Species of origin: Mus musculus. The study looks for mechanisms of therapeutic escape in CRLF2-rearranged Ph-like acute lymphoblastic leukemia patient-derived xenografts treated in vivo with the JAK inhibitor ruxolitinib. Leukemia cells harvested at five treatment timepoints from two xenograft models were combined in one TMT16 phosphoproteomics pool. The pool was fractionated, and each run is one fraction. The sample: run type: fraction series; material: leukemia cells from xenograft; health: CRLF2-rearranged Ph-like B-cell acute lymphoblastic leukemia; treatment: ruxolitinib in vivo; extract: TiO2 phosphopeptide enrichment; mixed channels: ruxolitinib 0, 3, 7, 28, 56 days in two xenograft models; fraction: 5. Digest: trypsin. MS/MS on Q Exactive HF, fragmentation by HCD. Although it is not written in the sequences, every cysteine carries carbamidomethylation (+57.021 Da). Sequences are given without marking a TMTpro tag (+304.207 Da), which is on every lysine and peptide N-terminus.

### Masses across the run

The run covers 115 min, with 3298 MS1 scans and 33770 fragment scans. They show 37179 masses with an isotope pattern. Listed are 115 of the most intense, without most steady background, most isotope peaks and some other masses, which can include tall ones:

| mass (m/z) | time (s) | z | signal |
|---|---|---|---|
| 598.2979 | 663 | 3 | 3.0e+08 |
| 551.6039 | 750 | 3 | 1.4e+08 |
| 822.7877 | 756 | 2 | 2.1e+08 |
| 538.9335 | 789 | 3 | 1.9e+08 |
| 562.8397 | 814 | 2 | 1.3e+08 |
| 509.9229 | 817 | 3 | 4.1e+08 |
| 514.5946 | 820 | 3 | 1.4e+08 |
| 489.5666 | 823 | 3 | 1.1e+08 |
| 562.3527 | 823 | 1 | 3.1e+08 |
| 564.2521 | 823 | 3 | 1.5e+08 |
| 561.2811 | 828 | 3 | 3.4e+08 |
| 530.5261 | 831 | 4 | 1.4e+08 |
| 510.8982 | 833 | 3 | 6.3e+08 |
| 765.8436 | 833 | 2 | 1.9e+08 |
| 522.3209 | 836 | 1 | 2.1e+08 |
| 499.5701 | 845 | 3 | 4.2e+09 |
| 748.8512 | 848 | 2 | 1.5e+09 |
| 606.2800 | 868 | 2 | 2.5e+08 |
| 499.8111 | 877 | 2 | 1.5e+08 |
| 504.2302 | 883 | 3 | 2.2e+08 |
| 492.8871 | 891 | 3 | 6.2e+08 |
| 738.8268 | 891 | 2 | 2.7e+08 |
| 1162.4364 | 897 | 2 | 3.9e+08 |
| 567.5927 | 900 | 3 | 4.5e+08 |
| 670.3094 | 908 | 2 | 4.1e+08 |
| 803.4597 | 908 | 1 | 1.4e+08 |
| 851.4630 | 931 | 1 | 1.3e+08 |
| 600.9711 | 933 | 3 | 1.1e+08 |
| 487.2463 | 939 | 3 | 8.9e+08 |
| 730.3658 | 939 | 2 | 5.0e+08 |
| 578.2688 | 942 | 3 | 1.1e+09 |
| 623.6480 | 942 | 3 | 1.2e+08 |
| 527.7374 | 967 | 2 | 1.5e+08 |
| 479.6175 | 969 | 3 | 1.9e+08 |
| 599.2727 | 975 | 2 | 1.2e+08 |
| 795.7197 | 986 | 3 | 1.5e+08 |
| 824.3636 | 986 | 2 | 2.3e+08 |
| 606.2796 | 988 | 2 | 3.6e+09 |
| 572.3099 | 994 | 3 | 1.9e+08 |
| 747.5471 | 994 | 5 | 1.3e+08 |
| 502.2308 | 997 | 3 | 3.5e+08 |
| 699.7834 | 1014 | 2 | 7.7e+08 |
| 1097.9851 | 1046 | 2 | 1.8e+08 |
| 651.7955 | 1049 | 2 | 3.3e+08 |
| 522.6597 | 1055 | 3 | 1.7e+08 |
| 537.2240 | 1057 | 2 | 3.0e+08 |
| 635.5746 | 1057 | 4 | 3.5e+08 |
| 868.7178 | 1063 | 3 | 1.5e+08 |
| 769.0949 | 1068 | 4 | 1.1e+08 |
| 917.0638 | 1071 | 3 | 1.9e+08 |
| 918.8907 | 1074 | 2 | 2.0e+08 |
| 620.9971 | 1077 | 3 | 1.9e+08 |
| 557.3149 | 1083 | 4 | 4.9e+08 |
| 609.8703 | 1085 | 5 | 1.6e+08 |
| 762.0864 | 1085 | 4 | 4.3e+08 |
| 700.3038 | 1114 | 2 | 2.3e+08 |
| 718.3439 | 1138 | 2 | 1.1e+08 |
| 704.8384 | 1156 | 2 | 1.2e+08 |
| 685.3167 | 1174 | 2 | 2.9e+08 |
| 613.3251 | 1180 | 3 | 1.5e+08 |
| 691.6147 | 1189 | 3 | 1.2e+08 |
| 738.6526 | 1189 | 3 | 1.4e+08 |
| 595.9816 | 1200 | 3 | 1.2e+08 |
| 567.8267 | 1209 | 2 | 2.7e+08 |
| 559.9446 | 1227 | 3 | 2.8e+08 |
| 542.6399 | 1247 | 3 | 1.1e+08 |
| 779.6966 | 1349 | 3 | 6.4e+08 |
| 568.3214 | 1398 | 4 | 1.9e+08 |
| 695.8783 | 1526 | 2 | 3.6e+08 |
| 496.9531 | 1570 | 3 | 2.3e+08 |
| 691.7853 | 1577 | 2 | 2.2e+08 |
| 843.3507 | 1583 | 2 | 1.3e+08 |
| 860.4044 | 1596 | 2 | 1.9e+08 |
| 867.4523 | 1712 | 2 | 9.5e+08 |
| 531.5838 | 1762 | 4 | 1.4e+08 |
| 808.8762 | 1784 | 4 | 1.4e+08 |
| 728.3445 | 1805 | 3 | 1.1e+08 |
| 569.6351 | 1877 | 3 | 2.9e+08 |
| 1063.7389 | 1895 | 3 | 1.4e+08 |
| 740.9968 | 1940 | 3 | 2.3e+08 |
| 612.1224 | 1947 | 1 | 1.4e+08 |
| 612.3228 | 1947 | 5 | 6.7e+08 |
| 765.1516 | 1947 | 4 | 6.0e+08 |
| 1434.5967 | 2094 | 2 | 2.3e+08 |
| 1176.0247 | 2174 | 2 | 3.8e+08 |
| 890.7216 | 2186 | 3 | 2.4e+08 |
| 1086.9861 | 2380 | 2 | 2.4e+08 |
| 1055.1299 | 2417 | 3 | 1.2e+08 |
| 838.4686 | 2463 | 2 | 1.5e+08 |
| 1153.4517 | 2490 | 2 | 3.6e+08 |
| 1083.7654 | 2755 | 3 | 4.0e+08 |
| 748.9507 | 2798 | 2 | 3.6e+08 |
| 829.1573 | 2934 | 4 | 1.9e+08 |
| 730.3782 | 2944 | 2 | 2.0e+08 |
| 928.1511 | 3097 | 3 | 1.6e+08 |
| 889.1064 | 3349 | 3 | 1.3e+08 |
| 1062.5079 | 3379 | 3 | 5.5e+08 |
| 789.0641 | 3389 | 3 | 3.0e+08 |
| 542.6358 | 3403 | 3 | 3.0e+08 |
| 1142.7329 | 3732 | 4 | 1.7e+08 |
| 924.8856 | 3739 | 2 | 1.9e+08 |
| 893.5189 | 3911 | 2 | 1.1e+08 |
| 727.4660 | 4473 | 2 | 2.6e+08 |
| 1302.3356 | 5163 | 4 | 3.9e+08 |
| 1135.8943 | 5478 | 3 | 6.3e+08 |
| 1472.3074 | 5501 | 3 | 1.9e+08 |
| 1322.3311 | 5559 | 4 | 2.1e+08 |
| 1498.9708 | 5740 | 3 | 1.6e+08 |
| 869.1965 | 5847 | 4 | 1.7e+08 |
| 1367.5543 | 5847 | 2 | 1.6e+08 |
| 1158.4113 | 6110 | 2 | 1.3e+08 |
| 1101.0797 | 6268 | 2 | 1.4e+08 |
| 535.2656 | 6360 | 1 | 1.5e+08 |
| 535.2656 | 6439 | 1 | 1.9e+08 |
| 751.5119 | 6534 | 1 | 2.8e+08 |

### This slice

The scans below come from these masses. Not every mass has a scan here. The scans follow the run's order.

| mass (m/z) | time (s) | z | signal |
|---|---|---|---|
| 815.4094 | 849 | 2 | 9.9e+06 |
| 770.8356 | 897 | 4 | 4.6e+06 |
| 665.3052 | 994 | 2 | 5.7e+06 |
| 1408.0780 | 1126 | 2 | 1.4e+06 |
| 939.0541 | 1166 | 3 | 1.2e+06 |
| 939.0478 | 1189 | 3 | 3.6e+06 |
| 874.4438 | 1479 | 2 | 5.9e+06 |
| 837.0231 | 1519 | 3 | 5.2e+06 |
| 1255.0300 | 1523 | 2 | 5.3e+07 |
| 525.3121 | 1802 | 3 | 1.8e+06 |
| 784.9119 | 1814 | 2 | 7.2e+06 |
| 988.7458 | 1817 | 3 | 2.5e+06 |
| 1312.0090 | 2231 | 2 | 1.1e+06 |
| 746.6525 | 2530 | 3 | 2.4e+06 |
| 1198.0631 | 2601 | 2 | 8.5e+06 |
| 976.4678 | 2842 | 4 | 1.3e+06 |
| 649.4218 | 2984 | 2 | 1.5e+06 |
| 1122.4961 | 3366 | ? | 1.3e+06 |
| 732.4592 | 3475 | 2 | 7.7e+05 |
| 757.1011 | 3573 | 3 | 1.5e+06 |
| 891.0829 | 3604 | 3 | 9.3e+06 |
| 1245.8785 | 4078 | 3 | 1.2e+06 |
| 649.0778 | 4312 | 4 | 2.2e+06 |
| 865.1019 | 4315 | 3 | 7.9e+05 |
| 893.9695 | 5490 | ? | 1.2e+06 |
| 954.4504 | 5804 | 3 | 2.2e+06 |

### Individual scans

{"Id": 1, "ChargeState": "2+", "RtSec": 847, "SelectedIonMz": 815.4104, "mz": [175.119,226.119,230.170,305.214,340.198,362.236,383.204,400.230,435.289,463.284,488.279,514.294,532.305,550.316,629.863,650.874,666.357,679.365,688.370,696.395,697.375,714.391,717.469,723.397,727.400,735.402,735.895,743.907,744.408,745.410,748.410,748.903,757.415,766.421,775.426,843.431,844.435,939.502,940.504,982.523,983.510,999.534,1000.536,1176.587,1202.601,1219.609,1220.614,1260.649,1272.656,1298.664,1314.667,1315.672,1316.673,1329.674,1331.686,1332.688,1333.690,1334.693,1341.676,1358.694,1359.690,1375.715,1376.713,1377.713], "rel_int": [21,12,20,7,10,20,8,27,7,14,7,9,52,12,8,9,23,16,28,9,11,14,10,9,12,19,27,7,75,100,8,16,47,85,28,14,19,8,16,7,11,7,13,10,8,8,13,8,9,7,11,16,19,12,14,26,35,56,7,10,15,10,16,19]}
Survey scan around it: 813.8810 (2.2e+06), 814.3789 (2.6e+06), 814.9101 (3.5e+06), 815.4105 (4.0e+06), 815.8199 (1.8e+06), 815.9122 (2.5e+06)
Sequence: GTS[+79.9663]PSSATRPQR isolated at M+1, probability 0.40; alternatively GTSPS[+79.9663]SATRPQR isolated at M+1, probability 0.10; alternatively GTSPSSAT[+79.9663]RPQR isolated at M+1, probability 0.05; alternatively GTSPSS[+79.9663]ATRPQR isolated at M+1, probability 0.05
The peaks do not settle the modification site.
Ion assignments under the best match:
175.119,y1
400.230,y3
999.534,y9
362.236,b1
463.284,b2
383.204,y3-NH3
532.305,b3-H3PO4
435.289,a2
305.214,intact tag
1000.536,y9 iso1

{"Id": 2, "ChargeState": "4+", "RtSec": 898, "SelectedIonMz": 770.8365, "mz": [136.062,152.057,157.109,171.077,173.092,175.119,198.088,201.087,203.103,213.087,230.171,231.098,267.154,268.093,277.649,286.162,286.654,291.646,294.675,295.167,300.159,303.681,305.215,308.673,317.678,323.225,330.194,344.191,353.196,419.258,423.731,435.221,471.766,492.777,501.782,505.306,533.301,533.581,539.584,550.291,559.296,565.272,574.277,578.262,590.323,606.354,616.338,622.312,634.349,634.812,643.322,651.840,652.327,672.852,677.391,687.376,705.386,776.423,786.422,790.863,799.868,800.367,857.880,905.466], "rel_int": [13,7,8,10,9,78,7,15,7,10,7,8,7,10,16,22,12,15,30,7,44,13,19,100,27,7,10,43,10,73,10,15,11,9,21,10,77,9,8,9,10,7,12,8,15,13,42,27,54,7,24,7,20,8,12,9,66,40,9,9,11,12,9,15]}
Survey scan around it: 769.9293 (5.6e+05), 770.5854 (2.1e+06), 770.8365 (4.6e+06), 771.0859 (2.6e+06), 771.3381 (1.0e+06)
Sequence: NNTAADT[+79.9663]EDEESDGEDRGGGTSGVRR isolated at M+1, probability 0.60; alternatively NNTAADTEDEES[+79.9663]DGEDRGGGTSGVRR isolated at M+1, probability 0.25
The peaks do not settle the modification site.
Ion assignments under the best match:
175.119,y1
423.731,y9++
501.782,y10++
559.296,y11++
652.327,y13++
435.221,y13+++
419.258,b1
533.301,b2
634.349,b3
705.386,b4
776.423,b5
157.109,y1-H2O
492.777,y10-H2O++
550.291,y11-H2O++
643.322,y13-H2O++
616.338,b3-H2O
687.376,b4-H2O
505.306,a2
606.354,a3
677.391,a4
173.092,int. TA
305.215,intact tag

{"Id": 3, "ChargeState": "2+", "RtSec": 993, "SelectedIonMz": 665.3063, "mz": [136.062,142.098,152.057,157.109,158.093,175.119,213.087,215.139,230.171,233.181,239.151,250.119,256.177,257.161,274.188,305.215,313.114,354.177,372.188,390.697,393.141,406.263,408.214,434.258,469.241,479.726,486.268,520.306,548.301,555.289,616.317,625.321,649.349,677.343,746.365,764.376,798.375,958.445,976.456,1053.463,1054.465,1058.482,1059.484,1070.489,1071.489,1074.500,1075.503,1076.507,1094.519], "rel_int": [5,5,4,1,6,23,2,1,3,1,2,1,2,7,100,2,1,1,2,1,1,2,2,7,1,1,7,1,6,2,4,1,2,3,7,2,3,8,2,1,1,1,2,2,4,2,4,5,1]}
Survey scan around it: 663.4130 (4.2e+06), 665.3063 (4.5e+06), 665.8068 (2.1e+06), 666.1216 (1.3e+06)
Sequence: ENES[+79.9663]PDVR, probability 0.99
Ion assignments:
175.119,y1
274.188,y2
486.268,y4
434.258,b1
548.301,b2
677.343,b3
157.109,y1-H2O
158.093,y1-NH3
256.177,y2-H2O
257.161,y2-NH3
372.188,y3-NH3
469.241,y4-NH3
555.289,y5-H3PO4
798.375,y7-H3PO4
746.365,b4-H3PO4
958.445,b6-H3PO4
406.263,a1
520.306,a2
649.349,a3
616.317,p-H3PO4++
213.087,int. PD
305.215,intact tag

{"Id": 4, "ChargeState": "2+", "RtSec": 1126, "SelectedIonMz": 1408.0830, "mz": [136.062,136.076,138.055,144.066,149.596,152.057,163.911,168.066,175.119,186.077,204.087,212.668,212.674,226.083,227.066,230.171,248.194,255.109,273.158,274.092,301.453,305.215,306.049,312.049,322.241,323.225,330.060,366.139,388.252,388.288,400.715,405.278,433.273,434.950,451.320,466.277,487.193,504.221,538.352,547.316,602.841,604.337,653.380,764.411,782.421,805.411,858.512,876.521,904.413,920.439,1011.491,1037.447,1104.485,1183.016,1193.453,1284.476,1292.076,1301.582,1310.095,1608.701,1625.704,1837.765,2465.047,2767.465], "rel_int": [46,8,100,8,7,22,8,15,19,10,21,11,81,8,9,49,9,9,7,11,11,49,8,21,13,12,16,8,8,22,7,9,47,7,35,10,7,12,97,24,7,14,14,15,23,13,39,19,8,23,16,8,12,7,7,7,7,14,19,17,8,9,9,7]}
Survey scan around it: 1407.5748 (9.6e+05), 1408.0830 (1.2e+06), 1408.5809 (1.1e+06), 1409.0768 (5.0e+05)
Sequence: QNGSNDS[+79.9663]DRYS[+79.9663]DNDEDSK isolated at M+1, probability 0.60; alternatively QNGSNDS[+79.9663]DRY[+79.9663]SDNDEDSK isolated at M+1, probability 0.30; alternatively QNGSNDSDRY[+79.9663]S[+79.9663]DNDEDSK isolated at M+1, probability 0.05
The peaks do not settle the modification site.
Ion assignments under the best match:
451.320,y1
538.352,y2
653.380,y3
782.421,y4
1011.491,y6
433.273,b1
547.316,b2
604.337,b3
805.411,b5
920.439,b6
764.411,y4-H2O
1104.485,b8-H3PO4
405.278,a1
136.076,immonium Y
305.215,intact tag

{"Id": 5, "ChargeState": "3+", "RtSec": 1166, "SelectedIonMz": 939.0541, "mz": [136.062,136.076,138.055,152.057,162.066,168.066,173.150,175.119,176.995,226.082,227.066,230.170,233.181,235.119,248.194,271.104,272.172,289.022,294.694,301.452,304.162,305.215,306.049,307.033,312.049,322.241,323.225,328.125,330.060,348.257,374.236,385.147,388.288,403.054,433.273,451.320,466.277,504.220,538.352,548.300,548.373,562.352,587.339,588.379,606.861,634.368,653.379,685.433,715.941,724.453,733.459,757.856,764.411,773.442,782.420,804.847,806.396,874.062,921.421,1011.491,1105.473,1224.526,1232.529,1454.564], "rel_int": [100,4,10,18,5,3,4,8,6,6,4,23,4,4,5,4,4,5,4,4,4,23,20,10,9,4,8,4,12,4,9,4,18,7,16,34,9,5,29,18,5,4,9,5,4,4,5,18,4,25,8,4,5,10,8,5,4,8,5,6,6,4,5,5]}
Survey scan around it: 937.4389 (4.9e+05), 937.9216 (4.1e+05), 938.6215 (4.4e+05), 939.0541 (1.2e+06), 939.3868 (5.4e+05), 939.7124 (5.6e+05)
Sequence: QNGSNDS[+79.9663]DRYS[+79.9663]DNDEDSK isolated at M+1, probability 0.25; alternatively QNGSNDSDRY[+79.9663]S[+79.9663]DNDEDSK isolated at M+1, probability 0.20; alternatively QNGS[+79.9663]NDSDRYS[+79.9663]DNDEDSK isolated at M+1, probability 0.15; alternatively QN[+0.9840]GS[+79.9663]NDS[+79.9663]DRYSDNDEDSK, probability 0.15
Ion assignments under the best match:
451.320,y1
538.352,y2
653.379,y3
782.420,y4
1011.491,y6
433.273,b1
764.411,y4-H2O
757.856,y10-H3PO4++
136.076,immonium Y
305.215,intact tag

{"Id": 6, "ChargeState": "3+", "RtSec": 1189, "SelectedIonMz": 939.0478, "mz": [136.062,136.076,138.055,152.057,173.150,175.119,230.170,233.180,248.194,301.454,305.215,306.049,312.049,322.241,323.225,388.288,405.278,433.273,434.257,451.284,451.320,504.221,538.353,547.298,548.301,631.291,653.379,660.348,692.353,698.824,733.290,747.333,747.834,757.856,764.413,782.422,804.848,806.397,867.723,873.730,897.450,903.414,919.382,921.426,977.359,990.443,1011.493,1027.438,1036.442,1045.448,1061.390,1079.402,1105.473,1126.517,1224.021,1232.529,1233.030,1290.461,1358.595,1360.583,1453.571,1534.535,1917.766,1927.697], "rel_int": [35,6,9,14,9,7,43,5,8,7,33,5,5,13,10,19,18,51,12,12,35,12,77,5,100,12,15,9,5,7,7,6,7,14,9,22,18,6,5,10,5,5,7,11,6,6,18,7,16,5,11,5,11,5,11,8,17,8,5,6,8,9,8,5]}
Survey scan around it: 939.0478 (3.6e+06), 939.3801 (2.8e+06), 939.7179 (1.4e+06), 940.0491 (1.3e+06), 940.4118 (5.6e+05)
Sequence: QN[+0.9840]GS[+79.9663]NDSDRY[+79.9663]SDNDEDSK, probability 0.90
Ion assignments:
451.320,y1
538.353,y2
653.379,y3
782.422,y4
897.450,y5
1011.493,y6
1126.517,y7
433.273,b1
548.301,b2
764.413,y4-H2O
903.414,b6-H3PO4
990.443,b7-H3PO4
1105.473,b8-H3PO4
631.291,b9-H3PO4++
405.278,a1
136.076,immonium Y
305.215,intact tag

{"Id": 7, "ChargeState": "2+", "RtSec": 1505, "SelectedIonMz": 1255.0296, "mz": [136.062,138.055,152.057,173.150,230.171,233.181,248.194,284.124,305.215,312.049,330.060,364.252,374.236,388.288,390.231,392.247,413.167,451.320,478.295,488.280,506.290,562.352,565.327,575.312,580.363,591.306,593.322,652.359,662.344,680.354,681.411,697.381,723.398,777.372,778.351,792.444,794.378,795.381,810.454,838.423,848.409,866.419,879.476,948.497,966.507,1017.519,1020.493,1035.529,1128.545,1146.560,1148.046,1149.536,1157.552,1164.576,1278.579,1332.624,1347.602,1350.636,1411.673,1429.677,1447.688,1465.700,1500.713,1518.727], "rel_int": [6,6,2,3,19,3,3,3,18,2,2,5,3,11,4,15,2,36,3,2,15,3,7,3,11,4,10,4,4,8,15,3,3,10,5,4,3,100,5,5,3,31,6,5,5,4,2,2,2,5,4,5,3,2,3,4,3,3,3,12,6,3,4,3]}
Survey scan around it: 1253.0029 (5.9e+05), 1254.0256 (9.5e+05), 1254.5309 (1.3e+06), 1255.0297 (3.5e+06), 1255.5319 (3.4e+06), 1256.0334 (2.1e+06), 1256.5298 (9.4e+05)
Sequence: SNSSDAPGEES[+79.9663]SS[+79.9663]ETEK, probability 0.85; alternatively SNSSDAPGEES[+79.9663]S[+79.9663]SETEK, probability 0.10
The peaks do not settle the modification site.
Ion assignments under the best match:
451.320,y1
580.363,y2
681.411,y3
810.454,y4
392.247,b1
506.290,b2
593.322,b3
680.354,b4
795.381,b5
866.419,b6
1020.493,b8
1149.536,b9
1278.579,b10
562.352,y2-H2O
792.444,y4-H2O
879.476,y5-H3PO4
966.507,y6-H3PO4
488.280,b2-H2O
575.312,b3-H2O
662.344,b4-H2O
777.372,b5-H2O
778.351,b5-NH3
848.409,b6-H2O
1347.602,b11-H3PO4
364.252,a1
478.295,a2
565.327,a3
652.359,a4
838.423,a6
284.124,int. DAP
413.167,int. PGEE
305.215,intact tag

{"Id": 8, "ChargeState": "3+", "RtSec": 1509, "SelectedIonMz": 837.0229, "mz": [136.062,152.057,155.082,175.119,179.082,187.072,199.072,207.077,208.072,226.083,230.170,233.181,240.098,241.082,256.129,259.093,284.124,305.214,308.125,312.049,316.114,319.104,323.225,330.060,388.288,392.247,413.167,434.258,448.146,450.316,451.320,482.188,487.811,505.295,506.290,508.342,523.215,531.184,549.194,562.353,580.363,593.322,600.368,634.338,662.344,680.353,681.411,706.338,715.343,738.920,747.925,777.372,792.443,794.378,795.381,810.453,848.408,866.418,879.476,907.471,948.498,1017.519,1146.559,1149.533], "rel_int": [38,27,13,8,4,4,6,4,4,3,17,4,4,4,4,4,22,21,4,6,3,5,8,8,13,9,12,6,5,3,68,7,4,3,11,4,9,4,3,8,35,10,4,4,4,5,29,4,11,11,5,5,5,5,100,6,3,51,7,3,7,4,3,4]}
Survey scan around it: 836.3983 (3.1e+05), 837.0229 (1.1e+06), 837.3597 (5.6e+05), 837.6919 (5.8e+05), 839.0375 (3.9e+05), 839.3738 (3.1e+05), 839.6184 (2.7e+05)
Sequence: SNSSDAPGEES[+79.9663]SS[+79.9663]ETEK, probability 0.50; alternatively SNSSDAPGEESS[+79.9663]S[+79.9663]ETEK, probability 0.40; alternatively SNSSDAPGEES[+79.9663]S[+79.9663]SETEK, probability 0.10
The peaks do not settle the modification site.
Ion assignments under the best match:
451.320,y1
580.363,y2
681.411,y3
810.453,y4
392.247,b1
506.290,b2
593.322,b3
680.353,b4
795.381,b5
866.418,b6
1149.533,b9
562.353,y2-H2O
792.443,y4-H2O
879.476,y5-H3PO4
662.344,b4-H2O
777.372,b5-H2O
848.408,b6-H2O
155.082,int. PG
187.072,int. DA
241.082,int. EE-H2O
259.093,int. EE
284.124,int. DAP
316.114,int. GEE
413.167,int. PGEE
305.214,intact tag

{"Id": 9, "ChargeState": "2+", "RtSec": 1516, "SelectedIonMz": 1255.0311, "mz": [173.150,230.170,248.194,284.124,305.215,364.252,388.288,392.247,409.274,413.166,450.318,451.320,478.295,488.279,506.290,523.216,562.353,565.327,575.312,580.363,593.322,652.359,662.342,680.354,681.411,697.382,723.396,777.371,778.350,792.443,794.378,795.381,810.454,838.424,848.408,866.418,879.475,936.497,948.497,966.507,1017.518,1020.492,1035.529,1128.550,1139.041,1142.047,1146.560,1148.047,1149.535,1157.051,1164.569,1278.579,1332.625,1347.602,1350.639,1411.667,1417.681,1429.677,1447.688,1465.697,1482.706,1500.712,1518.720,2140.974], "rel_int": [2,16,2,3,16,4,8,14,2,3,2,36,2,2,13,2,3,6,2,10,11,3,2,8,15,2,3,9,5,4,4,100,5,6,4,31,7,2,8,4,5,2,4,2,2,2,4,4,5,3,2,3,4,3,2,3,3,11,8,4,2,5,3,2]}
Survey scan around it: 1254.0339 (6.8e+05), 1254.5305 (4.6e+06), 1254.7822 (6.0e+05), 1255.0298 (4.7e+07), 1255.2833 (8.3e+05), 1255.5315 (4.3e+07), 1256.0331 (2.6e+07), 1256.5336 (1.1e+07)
The same precursor as scan 7 and at about the same time. Recurring here: scan 7's b6, b8, b9, b10, y1, y2, y3 and y4.
Sequence: SNSSDAPGEES[+79.9663]SS[+79.9663]ETEK, probability 0.85; alternatively SNSSDAPGEES[+79.9663]S[+79.9663]SETEK, probability 0.10
The peaks do not settle the modification site.
Ion assignments under the best match:
451.320,y1
580.363,y2
681.411,y3
810.454,y4
392.247,b1
506.290,b2
593.322,b3
680.354,b4
795.381,b5
866.418,b6
1020.492,b8
1149.535,b9
1278.579,b10
562.353,y2-H2O
792.443,y4-H2O
879.475,y5-H3PO4
966.507,y6-H3PO4
488.279,b2-H2O
575.312,b3-H2O
662.342,b4-H2O
777.371,b5-H2O
778.350,b5-NH3
848.408,b6-H2O
1347.602,b11-H3PO4
364.252,a1
478.295,a2
565.327,a3
652.359,a4
838.424,a6
284.124,int. DAP
413.166,int. PGEE
305.215,intact tag

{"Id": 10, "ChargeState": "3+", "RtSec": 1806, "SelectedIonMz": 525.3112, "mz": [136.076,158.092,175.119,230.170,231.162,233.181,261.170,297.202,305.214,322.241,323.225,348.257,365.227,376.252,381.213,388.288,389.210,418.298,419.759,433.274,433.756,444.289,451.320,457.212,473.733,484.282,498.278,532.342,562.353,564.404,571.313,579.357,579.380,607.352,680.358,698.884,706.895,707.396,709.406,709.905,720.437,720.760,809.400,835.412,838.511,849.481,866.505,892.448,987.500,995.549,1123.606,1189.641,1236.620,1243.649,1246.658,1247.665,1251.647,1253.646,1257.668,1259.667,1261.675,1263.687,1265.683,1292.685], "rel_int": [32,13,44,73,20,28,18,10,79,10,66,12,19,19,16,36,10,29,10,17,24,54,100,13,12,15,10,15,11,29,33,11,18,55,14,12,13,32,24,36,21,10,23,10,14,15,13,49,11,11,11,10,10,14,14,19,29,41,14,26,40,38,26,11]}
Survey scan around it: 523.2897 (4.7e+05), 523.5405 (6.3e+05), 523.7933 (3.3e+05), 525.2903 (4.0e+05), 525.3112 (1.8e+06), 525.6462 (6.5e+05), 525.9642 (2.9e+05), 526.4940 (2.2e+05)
Sequence: RYLEEQK, probability 0.95
Ion assignments:
451.320,y1
579.380,y2
231.162,b1++
866.505,b4
433.756,b4++
995.549,b5
498.278,b5++
1123.606,b6
562.353,y2-NH3
607.352,b2-NH3
720.437,b3-NH3
849.481,b4-NH3
838.511,a4
136.076,immonium Y
305.214,intact tag

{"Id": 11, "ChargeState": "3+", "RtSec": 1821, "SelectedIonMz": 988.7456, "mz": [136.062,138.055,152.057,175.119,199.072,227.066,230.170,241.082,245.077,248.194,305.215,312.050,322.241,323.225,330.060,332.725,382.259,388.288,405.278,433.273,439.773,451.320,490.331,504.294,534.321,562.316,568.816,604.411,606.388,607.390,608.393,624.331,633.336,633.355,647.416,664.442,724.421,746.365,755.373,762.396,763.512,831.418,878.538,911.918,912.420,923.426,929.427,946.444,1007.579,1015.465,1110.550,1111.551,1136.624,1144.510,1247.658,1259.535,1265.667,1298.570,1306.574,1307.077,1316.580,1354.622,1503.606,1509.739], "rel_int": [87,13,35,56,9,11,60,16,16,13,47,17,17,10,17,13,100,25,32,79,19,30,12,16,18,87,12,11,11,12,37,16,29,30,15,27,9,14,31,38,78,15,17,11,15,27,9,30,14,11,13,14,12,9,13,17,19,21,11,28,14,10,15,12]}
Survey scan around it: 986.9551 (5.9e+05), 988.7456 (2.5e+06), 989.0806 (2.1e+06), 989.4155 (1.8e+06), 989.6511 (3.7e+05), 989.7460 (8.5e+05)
Sequence: QEAES[+79.9663]DS[+79.9663]EDEDEEEDVGKR, probability 0.99
Ion assignments:
175.119,y1
664.442,y3
332.725,y3++
763.512,y4
382.259,y4++
878.538,y5
439.773,y5++
1007.579,y6
504.294,y6++
1136.624,y7
568.816,y7++
1265.667,y8
633.336,y8++
1509.739,y10
755.373,y10++
433.273,b1
562.316,b2
633.355,b3
762.396,b4
647.416,y3-NH3
1247.658,y8-H2O
624.331,y8-H2O++
746.365,y10-H2O++
911.918,y13-H3PO4++
831.418,b5-H3PO4
946.444,b6-H3PO4
405.278,a1
534.321,a2
227.066,int. ED-H2O
245.077,int. ED
490.331,int. GK
305.215,intact tag
912.420,y13-H3PO4++ iso1

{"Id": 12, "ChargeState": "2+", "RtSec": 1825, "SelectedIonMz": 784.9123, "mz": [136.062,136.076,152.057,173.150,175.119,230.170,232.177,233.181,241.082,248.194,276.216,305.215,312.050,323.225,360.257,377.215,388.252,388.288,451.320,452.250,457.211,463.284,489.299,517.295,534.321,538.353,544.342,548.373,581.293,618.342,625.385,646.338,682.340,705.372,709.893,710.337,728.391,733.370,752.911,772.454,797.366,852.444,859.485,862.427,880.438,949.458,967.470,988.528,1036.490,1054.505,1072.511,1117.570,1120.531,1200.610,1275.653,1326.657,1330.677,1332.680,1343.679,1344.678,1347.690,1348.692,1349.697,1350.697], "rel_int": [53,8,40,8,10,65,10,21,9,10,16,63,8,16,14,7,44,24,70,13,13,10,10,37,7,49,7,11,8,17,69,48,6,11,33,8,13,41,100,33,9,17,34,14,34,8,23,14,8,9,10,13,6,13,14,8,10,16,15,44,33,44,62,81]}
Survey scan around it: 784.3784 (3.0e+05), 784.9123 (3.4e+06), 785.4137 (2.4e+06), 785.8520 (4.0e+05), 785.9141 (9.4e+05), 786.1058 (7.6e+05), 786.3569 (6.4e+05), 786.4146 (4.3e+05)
Sequence: M[+15.9949]EESFSSK, probability 0.99
Ion assignments:
451.320,y1
538.353,y2
625.385,y3
772.454,y4
859.485,y5
988.528,y6
1117.570,y7
452.250,b1
581.293,b2
710.337,b3
797.366,b4
517.295,b2-CH4SO
646.338,b3-CH4SO
733.370,b4-CH4SO
880.438,b5-CH4SO
967.470,b6-CH4SO
1054.505,b7-CH4SO
682.340,a3
752.911,p-CH4SO++
305.215,intact tag

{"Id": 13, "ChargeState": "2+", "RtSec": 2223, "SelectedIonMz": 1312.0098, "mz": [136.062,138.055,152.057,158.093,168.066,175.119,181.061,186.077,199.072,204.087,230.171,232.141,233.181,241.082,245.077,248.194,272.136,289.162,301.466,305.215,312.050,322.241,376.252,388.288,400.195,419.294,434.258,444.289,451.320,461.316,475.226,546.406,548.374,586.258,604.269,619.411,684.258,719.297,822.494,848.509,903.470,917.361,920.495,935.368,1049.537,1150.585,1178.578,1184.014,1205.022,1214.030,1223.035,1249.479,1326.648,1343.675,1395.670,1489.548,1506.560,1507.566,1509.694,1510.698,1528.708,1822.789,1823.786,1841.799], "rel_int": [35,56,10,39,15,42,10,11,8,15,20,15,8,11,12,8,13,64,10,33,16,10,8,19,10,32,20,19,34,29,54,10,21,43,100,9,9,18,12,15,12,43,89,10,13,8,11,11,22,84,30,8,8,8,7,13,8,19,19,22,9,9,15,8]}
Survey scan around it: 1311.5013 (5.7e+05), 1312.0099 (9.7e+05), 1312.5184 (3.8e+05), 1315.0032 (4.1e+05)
Sequence: RIACDEEFS[+79.9663]DS[+79.9663]EDEGEGGR isolated at M+1, probability 0.99
Ion assignments:
175.119,y1
232.141,y2
289.162,y3
475.226,y5
604.269,y6
719.297,y7
461.316,b1
920.495,b5
1049.537,b6
1178.578,b7
158.093,y1-NH3
272.136,y3-NH3
400.195,y4-H2O
586.258,y6-H2O
917.361,y9-H3PO4
903.470,b5-NH3
1509.694,b10-H3PO4
546.406,a2
1150.585,a7
245.077,int. DE
305.215,intact tag
1510.698,b10-H3PO4 iso1

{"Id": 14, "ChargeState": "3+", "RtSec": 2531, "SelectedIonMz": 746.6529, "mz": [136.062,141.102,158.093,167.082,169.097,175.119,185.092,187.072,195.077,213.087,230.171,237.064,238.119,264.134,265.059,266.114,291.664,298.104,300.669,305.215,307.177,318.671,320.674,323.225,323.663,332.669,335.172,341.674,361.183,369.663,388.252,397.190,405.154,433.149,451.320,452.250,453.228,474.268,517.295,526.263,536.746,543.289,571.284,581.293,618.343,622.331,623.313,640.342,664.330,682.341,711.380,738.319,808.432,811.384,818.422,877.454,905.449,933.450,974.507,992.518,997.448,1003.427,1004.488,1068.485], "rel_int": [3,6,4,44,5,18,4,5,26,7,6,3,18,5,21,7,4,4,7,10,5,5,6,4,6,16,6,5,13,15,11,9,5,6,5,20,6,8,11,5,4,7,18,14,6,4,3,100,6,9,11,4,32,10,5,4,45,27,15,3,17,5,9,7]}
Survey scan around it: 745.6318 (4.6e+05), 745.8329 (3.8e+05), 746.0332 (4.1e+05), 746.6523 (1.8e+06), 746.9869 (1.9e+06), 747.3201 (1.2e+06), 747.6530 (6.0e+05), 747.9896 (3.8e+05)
Sequence: MEAEVDS[+79.9663]PSPAPS[+79.9663]LGER isolated at M+2, probability 0.65; alternatively MEAEVDSPS[+79.9663]PAPS[+79.9663]LGER isolated at M+2, probability 0.25
The peaks do not settle the modification site.
Ion assignments under the best match:
175.119,y1
361.183,y3
474.268,y4
738.319,y6
369.663,y6++
158.093,y1-NH3
543.289,y5-H3PO4
640.342,y6-H3PO4
320.674,y6-H3PO4++
711.380,y7-H3PO4
808.432,y8-H3PO4
992.518,y10-H3PO4
536.746,y10-H2O++
433.149,int. PAPS[+79.9663]
305.215,intact tag

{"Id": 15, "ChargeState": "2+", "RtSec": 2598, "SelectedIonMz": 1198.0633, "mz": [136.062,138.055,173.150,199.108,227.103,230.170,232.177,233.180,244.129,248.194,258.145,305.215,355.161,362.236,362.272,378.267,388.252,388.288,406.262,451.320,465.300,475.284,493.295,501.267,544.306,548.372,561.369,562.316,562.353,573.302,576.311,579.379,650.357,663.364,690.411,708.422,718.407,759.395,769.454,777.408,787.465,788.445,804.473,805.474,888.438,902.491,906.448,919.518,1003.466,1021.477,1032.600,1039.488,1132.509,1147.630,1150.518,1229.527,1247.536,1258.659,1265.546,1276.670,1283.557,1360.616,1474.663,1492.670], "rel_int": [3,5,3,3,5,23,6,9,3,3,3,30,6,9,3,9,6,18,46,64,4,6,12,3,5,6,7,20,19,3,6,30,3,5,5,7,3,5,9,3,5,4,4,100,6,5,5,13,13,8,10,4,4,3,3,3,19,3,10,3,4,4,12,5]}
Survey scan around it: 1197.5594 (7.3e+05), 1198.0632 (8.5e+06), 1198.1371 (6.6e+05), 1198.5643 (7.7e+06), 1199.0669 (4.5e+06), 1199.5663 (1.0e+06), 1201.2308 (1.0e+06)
Sequence: TSS[+79.9663]TNEDEDLNPEQK, probability 0.75; alternatively TSST[+79.9663]NEDEDLNPEQK, probability 0.25
The peaks do not settle the modification site.
Ion assignments under the best match:
451.320,y1
579.379,y2
708.422,y3
805.474,y4
919.518,y5
1032.600,y6
1147.630,y7
1276.670,y8
406.262,b1
493.295,b2
561.369,y2-H2O
562.353,y2-NH3
690.411,y3-H2O
787.465,y4-H2O
788.445,y4-NH3
902.491,y5-NH3
1258.659,y8-H2O
475.284,b2-H2O
562.316,b3-H3PO4
663.364,b4-H3PO4
777.408,b5-H3PO4
906.448,b6-H3PO4
1021.477,b7-H3PO4
1150.518,b8-H3PO4
1265.546,b9-H3PO4
1492.670,b11-H3PO4
378.267,a1
465.300,a2
199.108,int. PE-CO
227.103,int. PE
355.161,int. PEQ
305.215,intact tag

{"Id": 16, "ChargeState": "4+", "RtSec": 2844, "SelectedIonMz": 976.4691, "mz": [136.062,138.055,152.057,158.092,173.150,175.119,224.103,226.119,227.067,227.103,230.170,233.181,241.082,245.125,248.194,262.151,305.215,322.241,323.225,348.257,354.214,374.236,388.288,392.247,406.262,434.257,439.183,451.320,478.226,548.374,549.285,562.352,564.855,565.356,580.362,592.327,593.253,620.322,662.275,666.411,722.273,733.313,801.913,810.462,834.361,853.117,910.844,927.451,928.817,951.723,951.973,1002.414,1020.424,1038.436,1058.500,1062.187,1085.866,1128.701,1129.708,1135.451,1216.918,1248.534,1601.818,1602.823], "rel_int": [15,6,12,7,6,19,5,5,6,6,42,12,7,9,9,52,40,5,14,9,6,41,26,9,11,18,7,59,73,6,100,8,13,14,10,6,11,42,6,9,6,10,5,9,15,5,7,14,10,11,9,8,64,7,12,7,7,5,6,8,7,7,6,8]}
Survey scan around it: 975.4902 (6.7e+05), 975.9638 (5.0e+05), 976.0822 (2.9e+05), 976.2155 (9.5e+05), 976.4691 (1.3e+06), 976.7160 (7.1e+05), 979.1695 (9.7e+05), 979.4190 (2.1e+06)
Sequence: EDAPPEDKESESEAKLDGETAS[+79.9663]DSESR isolated at M+2, probability 0.95
Ion assignments:
175.119,y1
262.151,y2
478.226,y4
593.253,y5
434.257,b1
549.285,b2
620.322,b3
1058.500,b7
158.092,y1-NH3
245.125,y2-NH3
662.275,y6-H3PO4
733.313,y7-H3PO4
834.361,y8-H3PO4
1020.424,y10-H3PO4
1135.451,y11-H3PO4
1248.534,y12-H3PO4
1602.823,b9-NH3
801.913,b9-NH3++
406.262,a1
592.327,a3
227.103,int. PE
439.183,int. PPED
562.352,int. KE
305.215,intact tag

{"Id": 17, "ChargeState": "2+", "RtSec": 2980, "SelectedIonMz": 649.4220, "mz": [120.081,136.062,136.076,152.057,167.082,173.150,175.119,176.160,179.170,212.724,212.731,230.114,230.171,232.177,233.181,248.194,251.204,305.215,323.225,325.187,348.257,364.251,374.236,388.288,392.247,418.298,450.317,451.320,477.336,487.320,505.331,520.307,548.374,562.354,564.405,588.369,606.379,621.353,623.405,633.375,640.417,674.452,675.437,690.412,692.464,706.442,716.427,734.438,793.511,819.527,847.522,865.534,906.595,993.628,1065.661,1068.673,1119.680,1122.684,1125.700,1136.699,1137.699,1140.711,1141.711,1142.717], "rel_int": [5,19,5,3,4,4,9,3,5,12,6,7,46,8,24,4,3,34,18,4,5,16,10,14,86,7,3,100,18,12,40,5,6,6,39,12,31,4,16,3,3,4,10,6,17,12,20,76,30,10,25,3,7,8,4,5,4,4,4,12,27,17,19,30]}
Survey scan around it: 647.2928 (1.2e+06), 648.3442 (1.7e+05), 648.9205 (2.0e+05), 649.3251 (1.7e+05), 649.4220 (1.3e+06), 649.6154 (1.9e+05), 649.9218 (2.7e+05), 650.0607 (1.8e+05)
Sequence: SLGATLK, probability 0.20; alternatively SLGATIK, probability 0.20
Leucine and isoleucine cannot be told apart here.
Ion assignments under the best match:
451.320,y1
564.405,y2
793.511,y5
906.595,y6
392.247,b1
505.331,b2
562.354,b3
734.438,b5
847.522,b6
487.320,b2-H2O
716.427,b5-H2O
364.251,a1
477.336,a2
706.442,a5
819.527,a6
640.417,p-H2O++
230.114,int. GAT
305.215,intact tag

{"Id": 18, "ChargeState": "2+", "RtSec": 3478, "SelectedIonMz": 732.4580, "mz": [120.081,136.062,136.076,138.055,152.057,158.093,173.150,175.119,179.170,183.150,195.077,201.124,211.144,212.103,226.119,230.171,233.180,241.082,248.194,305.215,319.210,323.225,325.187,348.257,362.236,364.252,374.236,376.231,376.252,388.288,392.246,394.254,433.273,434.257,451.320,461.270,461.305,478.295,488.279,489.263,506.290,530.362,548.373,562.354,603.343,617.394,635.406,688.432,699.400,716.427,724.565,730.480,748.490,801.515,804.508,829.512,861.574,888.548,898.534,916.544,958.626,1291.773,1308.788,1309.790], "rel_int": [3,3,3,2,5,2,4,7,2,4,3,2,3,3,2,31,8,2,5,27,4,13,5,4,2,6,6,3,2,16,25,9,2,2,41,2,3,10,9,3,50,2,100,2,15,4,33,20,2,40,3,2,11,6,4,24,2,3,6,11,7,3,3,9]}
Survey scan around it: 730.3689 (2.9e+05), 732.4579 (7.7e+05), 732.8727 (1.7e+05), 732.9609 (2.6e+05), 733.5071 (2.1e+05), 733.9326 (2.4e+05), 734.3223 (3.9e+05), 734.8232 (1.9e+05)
Sequence: SNPLLSPK, probability 0.99
Ion assignments:
451.320,y1
548.373,y2
635.406,y3
748.490,y4
861.574,y5
958.626,y6
392.246,b1
506.290,b2
603.343,b3
716.427,b4
829.512,b5
916.544,b6
530.362,y2-H2O
617.394,y3-H2O
730.480,y4-H2O
488.279,b2-H2O
489.263,b2-NH3
699.400,b4-NH3
898.534,b6-H2O
364.252,a1
478.295,a2
688.432,a4
801.515,a5
888.548,a6
183.150,int. PL-CO
201.124,int. LS
211.144,int. PL
212.103,int. NP
325.187,int. NPL
305.215,intact tag

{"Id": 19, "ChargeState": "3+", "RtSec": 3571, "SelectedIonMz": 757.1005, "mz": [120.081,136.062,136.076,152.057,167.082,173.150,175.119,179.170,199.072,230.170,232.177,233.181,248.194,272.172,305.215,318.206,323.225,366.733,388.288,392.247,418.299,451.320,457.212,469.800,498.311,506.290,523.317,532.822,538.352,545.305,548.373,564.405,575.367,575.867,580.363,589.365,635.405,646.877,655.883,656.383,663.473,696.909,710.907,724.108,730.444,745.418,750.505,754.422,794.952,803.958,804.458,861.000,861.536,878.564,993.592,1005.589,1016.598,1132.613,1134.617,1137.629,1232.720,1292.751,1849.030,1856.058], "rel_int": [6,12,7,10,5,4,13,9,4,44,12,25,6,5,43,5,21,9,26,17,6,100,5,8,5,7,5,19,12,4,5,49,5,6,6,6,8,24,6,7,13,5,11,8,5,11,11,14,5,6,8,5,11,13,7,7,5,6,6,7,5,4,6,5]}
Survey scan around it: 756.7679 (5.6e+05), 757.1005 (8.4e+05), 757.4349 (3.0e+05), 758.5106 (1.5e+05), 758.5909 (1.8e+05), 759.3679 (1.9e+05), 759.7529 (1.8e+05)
Sequence: SNKGS[+79.9663]IDQSVLK isolated at M+1, probability 0.99
Ion assignments:
451.320,y1
564.405,y2
663.473,y3
750.505,y4
878.564,y5
993.592,y6
392.247,b1
506.290,b2
469.800,b3++
498.311,b4++
861.536,y5-NH3
1232.720,y9-H3PO4
532.822,b5-H3PO4++
589.365,b6-H3PO4++
1292.751,b7-H3PO4
646.877,b7-H3PO4++
710.907,b8-H3PO4++
754.422,b9-H3PO4++
803.958,b10-H3PO4++
724.108,p-H3PO4+++
305.215,intact tag
804.458,b10-H3PO4++ iso1

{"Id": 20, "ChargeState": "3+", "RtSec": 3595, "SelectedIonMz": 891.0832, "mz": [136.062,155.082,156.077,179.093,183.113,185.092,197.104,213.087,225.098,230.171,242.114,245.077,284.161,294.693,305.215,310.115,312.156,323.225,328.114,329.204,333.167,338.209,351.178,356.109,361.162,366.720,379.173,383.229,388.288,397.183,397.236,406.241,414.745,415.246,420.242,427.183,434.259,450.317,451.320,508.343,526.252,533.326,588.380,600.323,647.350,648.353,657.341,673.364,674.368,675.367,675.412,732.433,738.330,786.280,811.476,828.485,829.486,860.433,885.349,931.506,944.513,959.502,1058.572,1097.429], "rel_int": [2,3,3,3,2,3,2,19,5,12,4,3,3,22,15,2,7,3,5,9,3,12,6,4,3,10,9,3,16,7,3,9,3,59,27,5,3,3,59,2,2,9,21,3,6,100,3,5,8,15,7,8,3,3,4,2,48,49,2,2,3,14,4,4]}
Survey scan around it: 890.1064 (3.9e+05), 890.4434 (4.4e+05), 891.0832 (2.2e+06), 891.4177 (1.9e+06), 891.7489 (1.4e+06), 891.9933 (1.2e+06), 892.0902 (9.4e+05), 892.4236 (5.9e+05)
Sequence: DLDPDVVT[+79.9663]EDEDDPGSHK, probability 0.99
Ion assignments:
451.320,y1
588.380,y2
294.693,y2++
675.412,y3
338.209,y3++
732.433,y4
366.720,y4++
829.486,y5
415.246,y5++
944.513,y6
420.242,b1
533.326,b2
648.353,b3
860.433,b5
959.502,b6
1058.572,b7
329.204,y3-H2O++
811.476,y5-H2O
406.241,y5-H2O++
931.506,a6
155.082,int. PG
185.092,int. DP-CO
197.104,int. SH-CO
213.087,int. DP
225.098,int. SH
242.114,int. PGS
245.077,int. ED
312.156,int. PDV
328.114,int. DPD
379.173,int. PGSH
427.183,int. DPDV
305.215,intact tag

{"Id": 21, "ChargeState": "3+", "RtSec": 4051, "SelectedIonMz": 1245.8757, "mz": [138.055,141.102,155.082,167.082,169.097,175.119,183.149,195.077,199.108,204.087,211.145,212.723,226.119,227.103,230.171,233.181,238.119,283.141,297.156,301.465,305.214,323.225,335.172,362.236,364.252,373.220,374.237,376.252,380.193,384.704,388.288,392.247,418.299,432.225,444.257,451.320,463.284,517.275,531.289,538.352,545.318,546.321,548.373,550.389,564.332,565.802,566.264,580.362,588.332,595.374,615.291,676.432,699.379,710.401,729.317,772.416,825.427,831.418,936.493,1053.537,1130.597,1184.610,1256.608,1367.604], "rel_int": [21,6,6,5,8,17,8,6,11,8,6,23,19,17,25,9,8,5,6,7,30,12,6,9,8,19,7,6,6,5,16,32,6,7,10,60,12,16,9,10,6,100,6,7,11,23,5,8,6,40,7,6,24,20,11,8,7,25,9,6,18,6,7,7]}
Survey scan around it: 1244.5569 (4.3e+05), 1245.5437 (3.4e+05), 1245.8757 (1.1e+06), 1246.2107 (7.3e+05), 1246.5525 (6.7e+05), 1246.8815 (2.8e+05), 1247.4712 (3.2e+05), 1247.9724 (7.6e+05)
Sequence: SAT[+79.9663]PEPVTDNRDVEDM[+15.9949]ELS[+79.9663]DVEDDGSK isolated at M+1, probability 0.55; alternatively SATPEPVT[+79.9663]DN[+0.9840]RDVEDM[+15.9949]ELS[+79.9663]DVEDDGSK, probability 0.15; alternatively SATPEPVT[+79.9663]DNRDVEDM[+15.9949]ELS[+79.9663]DVEDDGSK isolated at M+1, probability 0.15
Ion assignments under the best match:
451.320,y1
538.352,y2
595.374,y3
710.401,y4
825.427,y5
1053.537,y7
392.247,b1
463.284,b2
546.321,b3-H3PO4
772.416,b5-H3PO4
1184.610,b9-H3PO4
364.252,a1
305.214,intact tag

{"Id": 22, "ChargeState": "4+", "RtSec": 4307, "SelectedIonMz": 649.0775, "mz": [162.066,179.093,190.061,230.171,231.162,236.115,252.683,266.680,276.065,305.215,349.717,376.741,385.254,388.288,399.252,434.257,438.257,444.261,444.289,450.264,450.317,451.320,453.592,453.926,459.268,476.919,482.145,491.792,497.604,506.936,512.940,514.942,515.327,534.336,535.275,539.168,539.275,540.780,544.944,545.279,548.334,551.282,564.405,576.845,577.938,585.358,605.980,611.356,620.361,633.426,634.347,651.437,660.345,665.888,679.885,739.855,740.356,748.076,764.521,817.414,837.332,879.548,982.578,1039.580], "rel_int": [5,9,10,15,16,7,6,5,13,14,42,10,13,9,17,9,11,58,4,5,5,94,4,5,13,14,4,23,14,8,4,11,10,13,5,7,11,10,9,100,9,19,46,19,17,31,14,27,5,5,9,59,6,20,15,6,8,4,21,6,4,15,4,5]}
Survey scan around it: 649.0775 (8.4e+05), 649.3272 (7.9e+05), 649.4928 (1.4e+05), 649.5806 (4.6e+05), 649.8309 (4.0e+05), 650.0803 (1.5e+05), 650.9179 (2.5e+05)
Sequence: RAPS[+79.9663]VANIGS[+79.9663]HCDLSLK, probability 0.99
Ion assignments:
451.320,y1
564.405,y2
651.437,y3
764.521,y4
879.548,y5
1039.580,y6
231.162,b1++
266.680,b2++
540.780,b7++
633.426,y3-H2O
515.327,b2-NH3
349.717,b4-H3PO4++
399.252,b5-H3PO4++
982.578,b7-H3PO4
491.792,b7-H3PO4++
548.334,b8-H3PO4++
576.845,b9-H3PO4++
660.345,b10-H3PO4++
305.215,intact tag

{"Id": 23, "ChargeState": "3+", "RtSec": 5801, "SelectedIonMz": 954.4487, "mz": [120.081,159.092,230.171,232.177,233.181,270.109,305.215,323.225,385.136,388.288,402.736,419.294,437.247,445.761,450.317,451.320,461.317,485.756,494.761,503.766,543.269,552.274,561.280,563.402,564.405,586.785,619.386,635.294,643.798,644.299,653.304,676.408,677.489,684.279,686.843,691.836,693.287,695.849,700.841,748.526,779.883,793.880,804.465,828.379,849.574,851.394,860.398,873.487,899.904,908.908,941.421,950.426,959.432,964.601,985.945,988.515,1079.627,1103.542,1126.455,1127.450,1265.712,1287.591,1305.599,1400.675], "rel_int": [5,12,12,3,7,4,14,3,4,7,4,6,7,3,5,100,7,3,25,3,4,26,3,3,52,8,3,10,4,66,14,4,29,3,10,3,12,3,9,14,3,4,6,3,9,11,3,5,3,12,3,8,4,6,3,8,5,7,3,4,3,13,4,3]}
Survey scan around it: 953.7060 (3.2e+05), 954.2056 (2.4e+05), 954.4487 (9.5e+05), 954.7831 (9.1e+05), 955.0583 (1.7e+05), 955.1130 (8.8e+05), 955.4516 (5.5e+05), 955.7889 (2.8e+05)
Sequence: RGTGQS[+79.9663]DDS[+79.9663]DIWDDTALIK, probability 0.99
Ion assignments:
451.320,y1
564.405,y2
677.489,y3
748.526,y4
849.574,y5
964.601,y6
1079.627,y7
1265.712,y8
461.317,b1
619.386,b3
676.408,b4
804.465,b5
402.736,b5++
873.487,b6-H3PO4
437.247,b6-H3PO4++
988.515,b7-H3PO4
494.761,b7-H3PO4++
1103.542,b8-H3PO4
552.274,b8-H3PO4++
693.287,b10-H3PO4++
159.092,immonium W
305.215,intact tag

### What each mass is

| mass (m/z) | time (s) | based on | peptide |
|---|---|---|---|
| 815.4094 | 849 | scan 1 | GTS[+79.9663]PSSATRPQR isolated at M+1 (only a guess) |
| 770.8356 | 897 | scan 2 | NNTAADT[+79.9663]EDEESDGEDRGGGTSGVRR isolated at M+1 (site uncertain) |
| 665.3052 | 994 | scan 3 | ENES[+79.9663]PDVR |
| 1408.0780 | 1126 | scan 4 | QNGSNDS[+79.9663]DRYS[+79.9663]DNDEDSK isolated at M+1 (site uncertain) |
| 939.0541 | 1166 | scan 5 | QNGSNDS[+79.9663]DRYS[+79.9663]DNDEDSK isolated at M+1 (only a guess) |
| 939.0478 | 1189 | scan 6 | QN[+0.9840]GS[+79.9663]NDSDRY[+79.9663]SDNDEDSK |
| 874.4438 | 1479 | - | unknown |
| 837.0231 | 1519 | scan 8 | SNSSDAPGEES[+79.9663]SS[+79.9663]ETEK (site uncertain) |
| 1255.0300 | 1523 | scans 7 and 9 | SNSSDAPGEES[+79.9663]SS[+79.9663]ETEK (site uncertain) |
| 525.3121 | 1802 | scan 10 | RYLEEQK |
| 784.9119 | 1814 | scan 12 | M[+15.9949]EESFSSK |
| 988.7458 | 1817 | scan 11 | QEAES[+79.9663]DS[+79.9663]EDEDEEEDVGKR |
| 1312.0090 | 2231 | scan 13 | RIACDEEFS[+79.9663]DS[+79.9663]EDEGEGGR isolated at M+1 |
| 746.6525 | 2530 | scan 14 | MEAEVDS[+79.9663]PSPAPS[+79.9663]LGER isolated at M+2 (site uncertain) |
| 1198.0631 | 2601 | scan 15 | TSS[+79.9663]TNEDEDLNPEQK (site uncertain) |
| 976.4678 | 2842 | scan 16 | EDAPPEDKESESEAKLDGETAS[+79.9663]DSESR isolated at M+2 |
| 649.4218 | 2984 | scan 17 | SLGATLK (only a guess) |
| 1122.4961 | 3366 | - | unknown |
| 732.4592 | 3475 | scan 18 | SNPLLSPK |
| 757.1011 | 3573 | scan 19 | SNKGS[+79.9663]IDQSVLK isolated at M+1 |
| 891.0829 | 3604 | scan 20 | DLDPDVVT[+79.9663]EDEDDPGSHK |
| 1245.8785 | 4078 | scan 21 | SAT[+79.9663]PEPVTDNRDVEDM[+15.9949]ELS[+79.9663]DVEDDGSK isolated at M+1 (modification uncertain) |
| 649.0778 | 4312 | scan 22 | RAPS[+79.9663]VANIGS[+79.9663]HCDLSLK |
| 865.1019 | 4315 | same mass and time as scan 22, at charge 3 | RAPS[+79.9663]VANIGS[+79.9663]HCDLSLK |
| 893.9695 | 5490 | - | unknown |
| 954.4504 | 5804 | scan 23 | RGTGQS[+79.9663]DDS[+79.9663]DIWDDTALIK |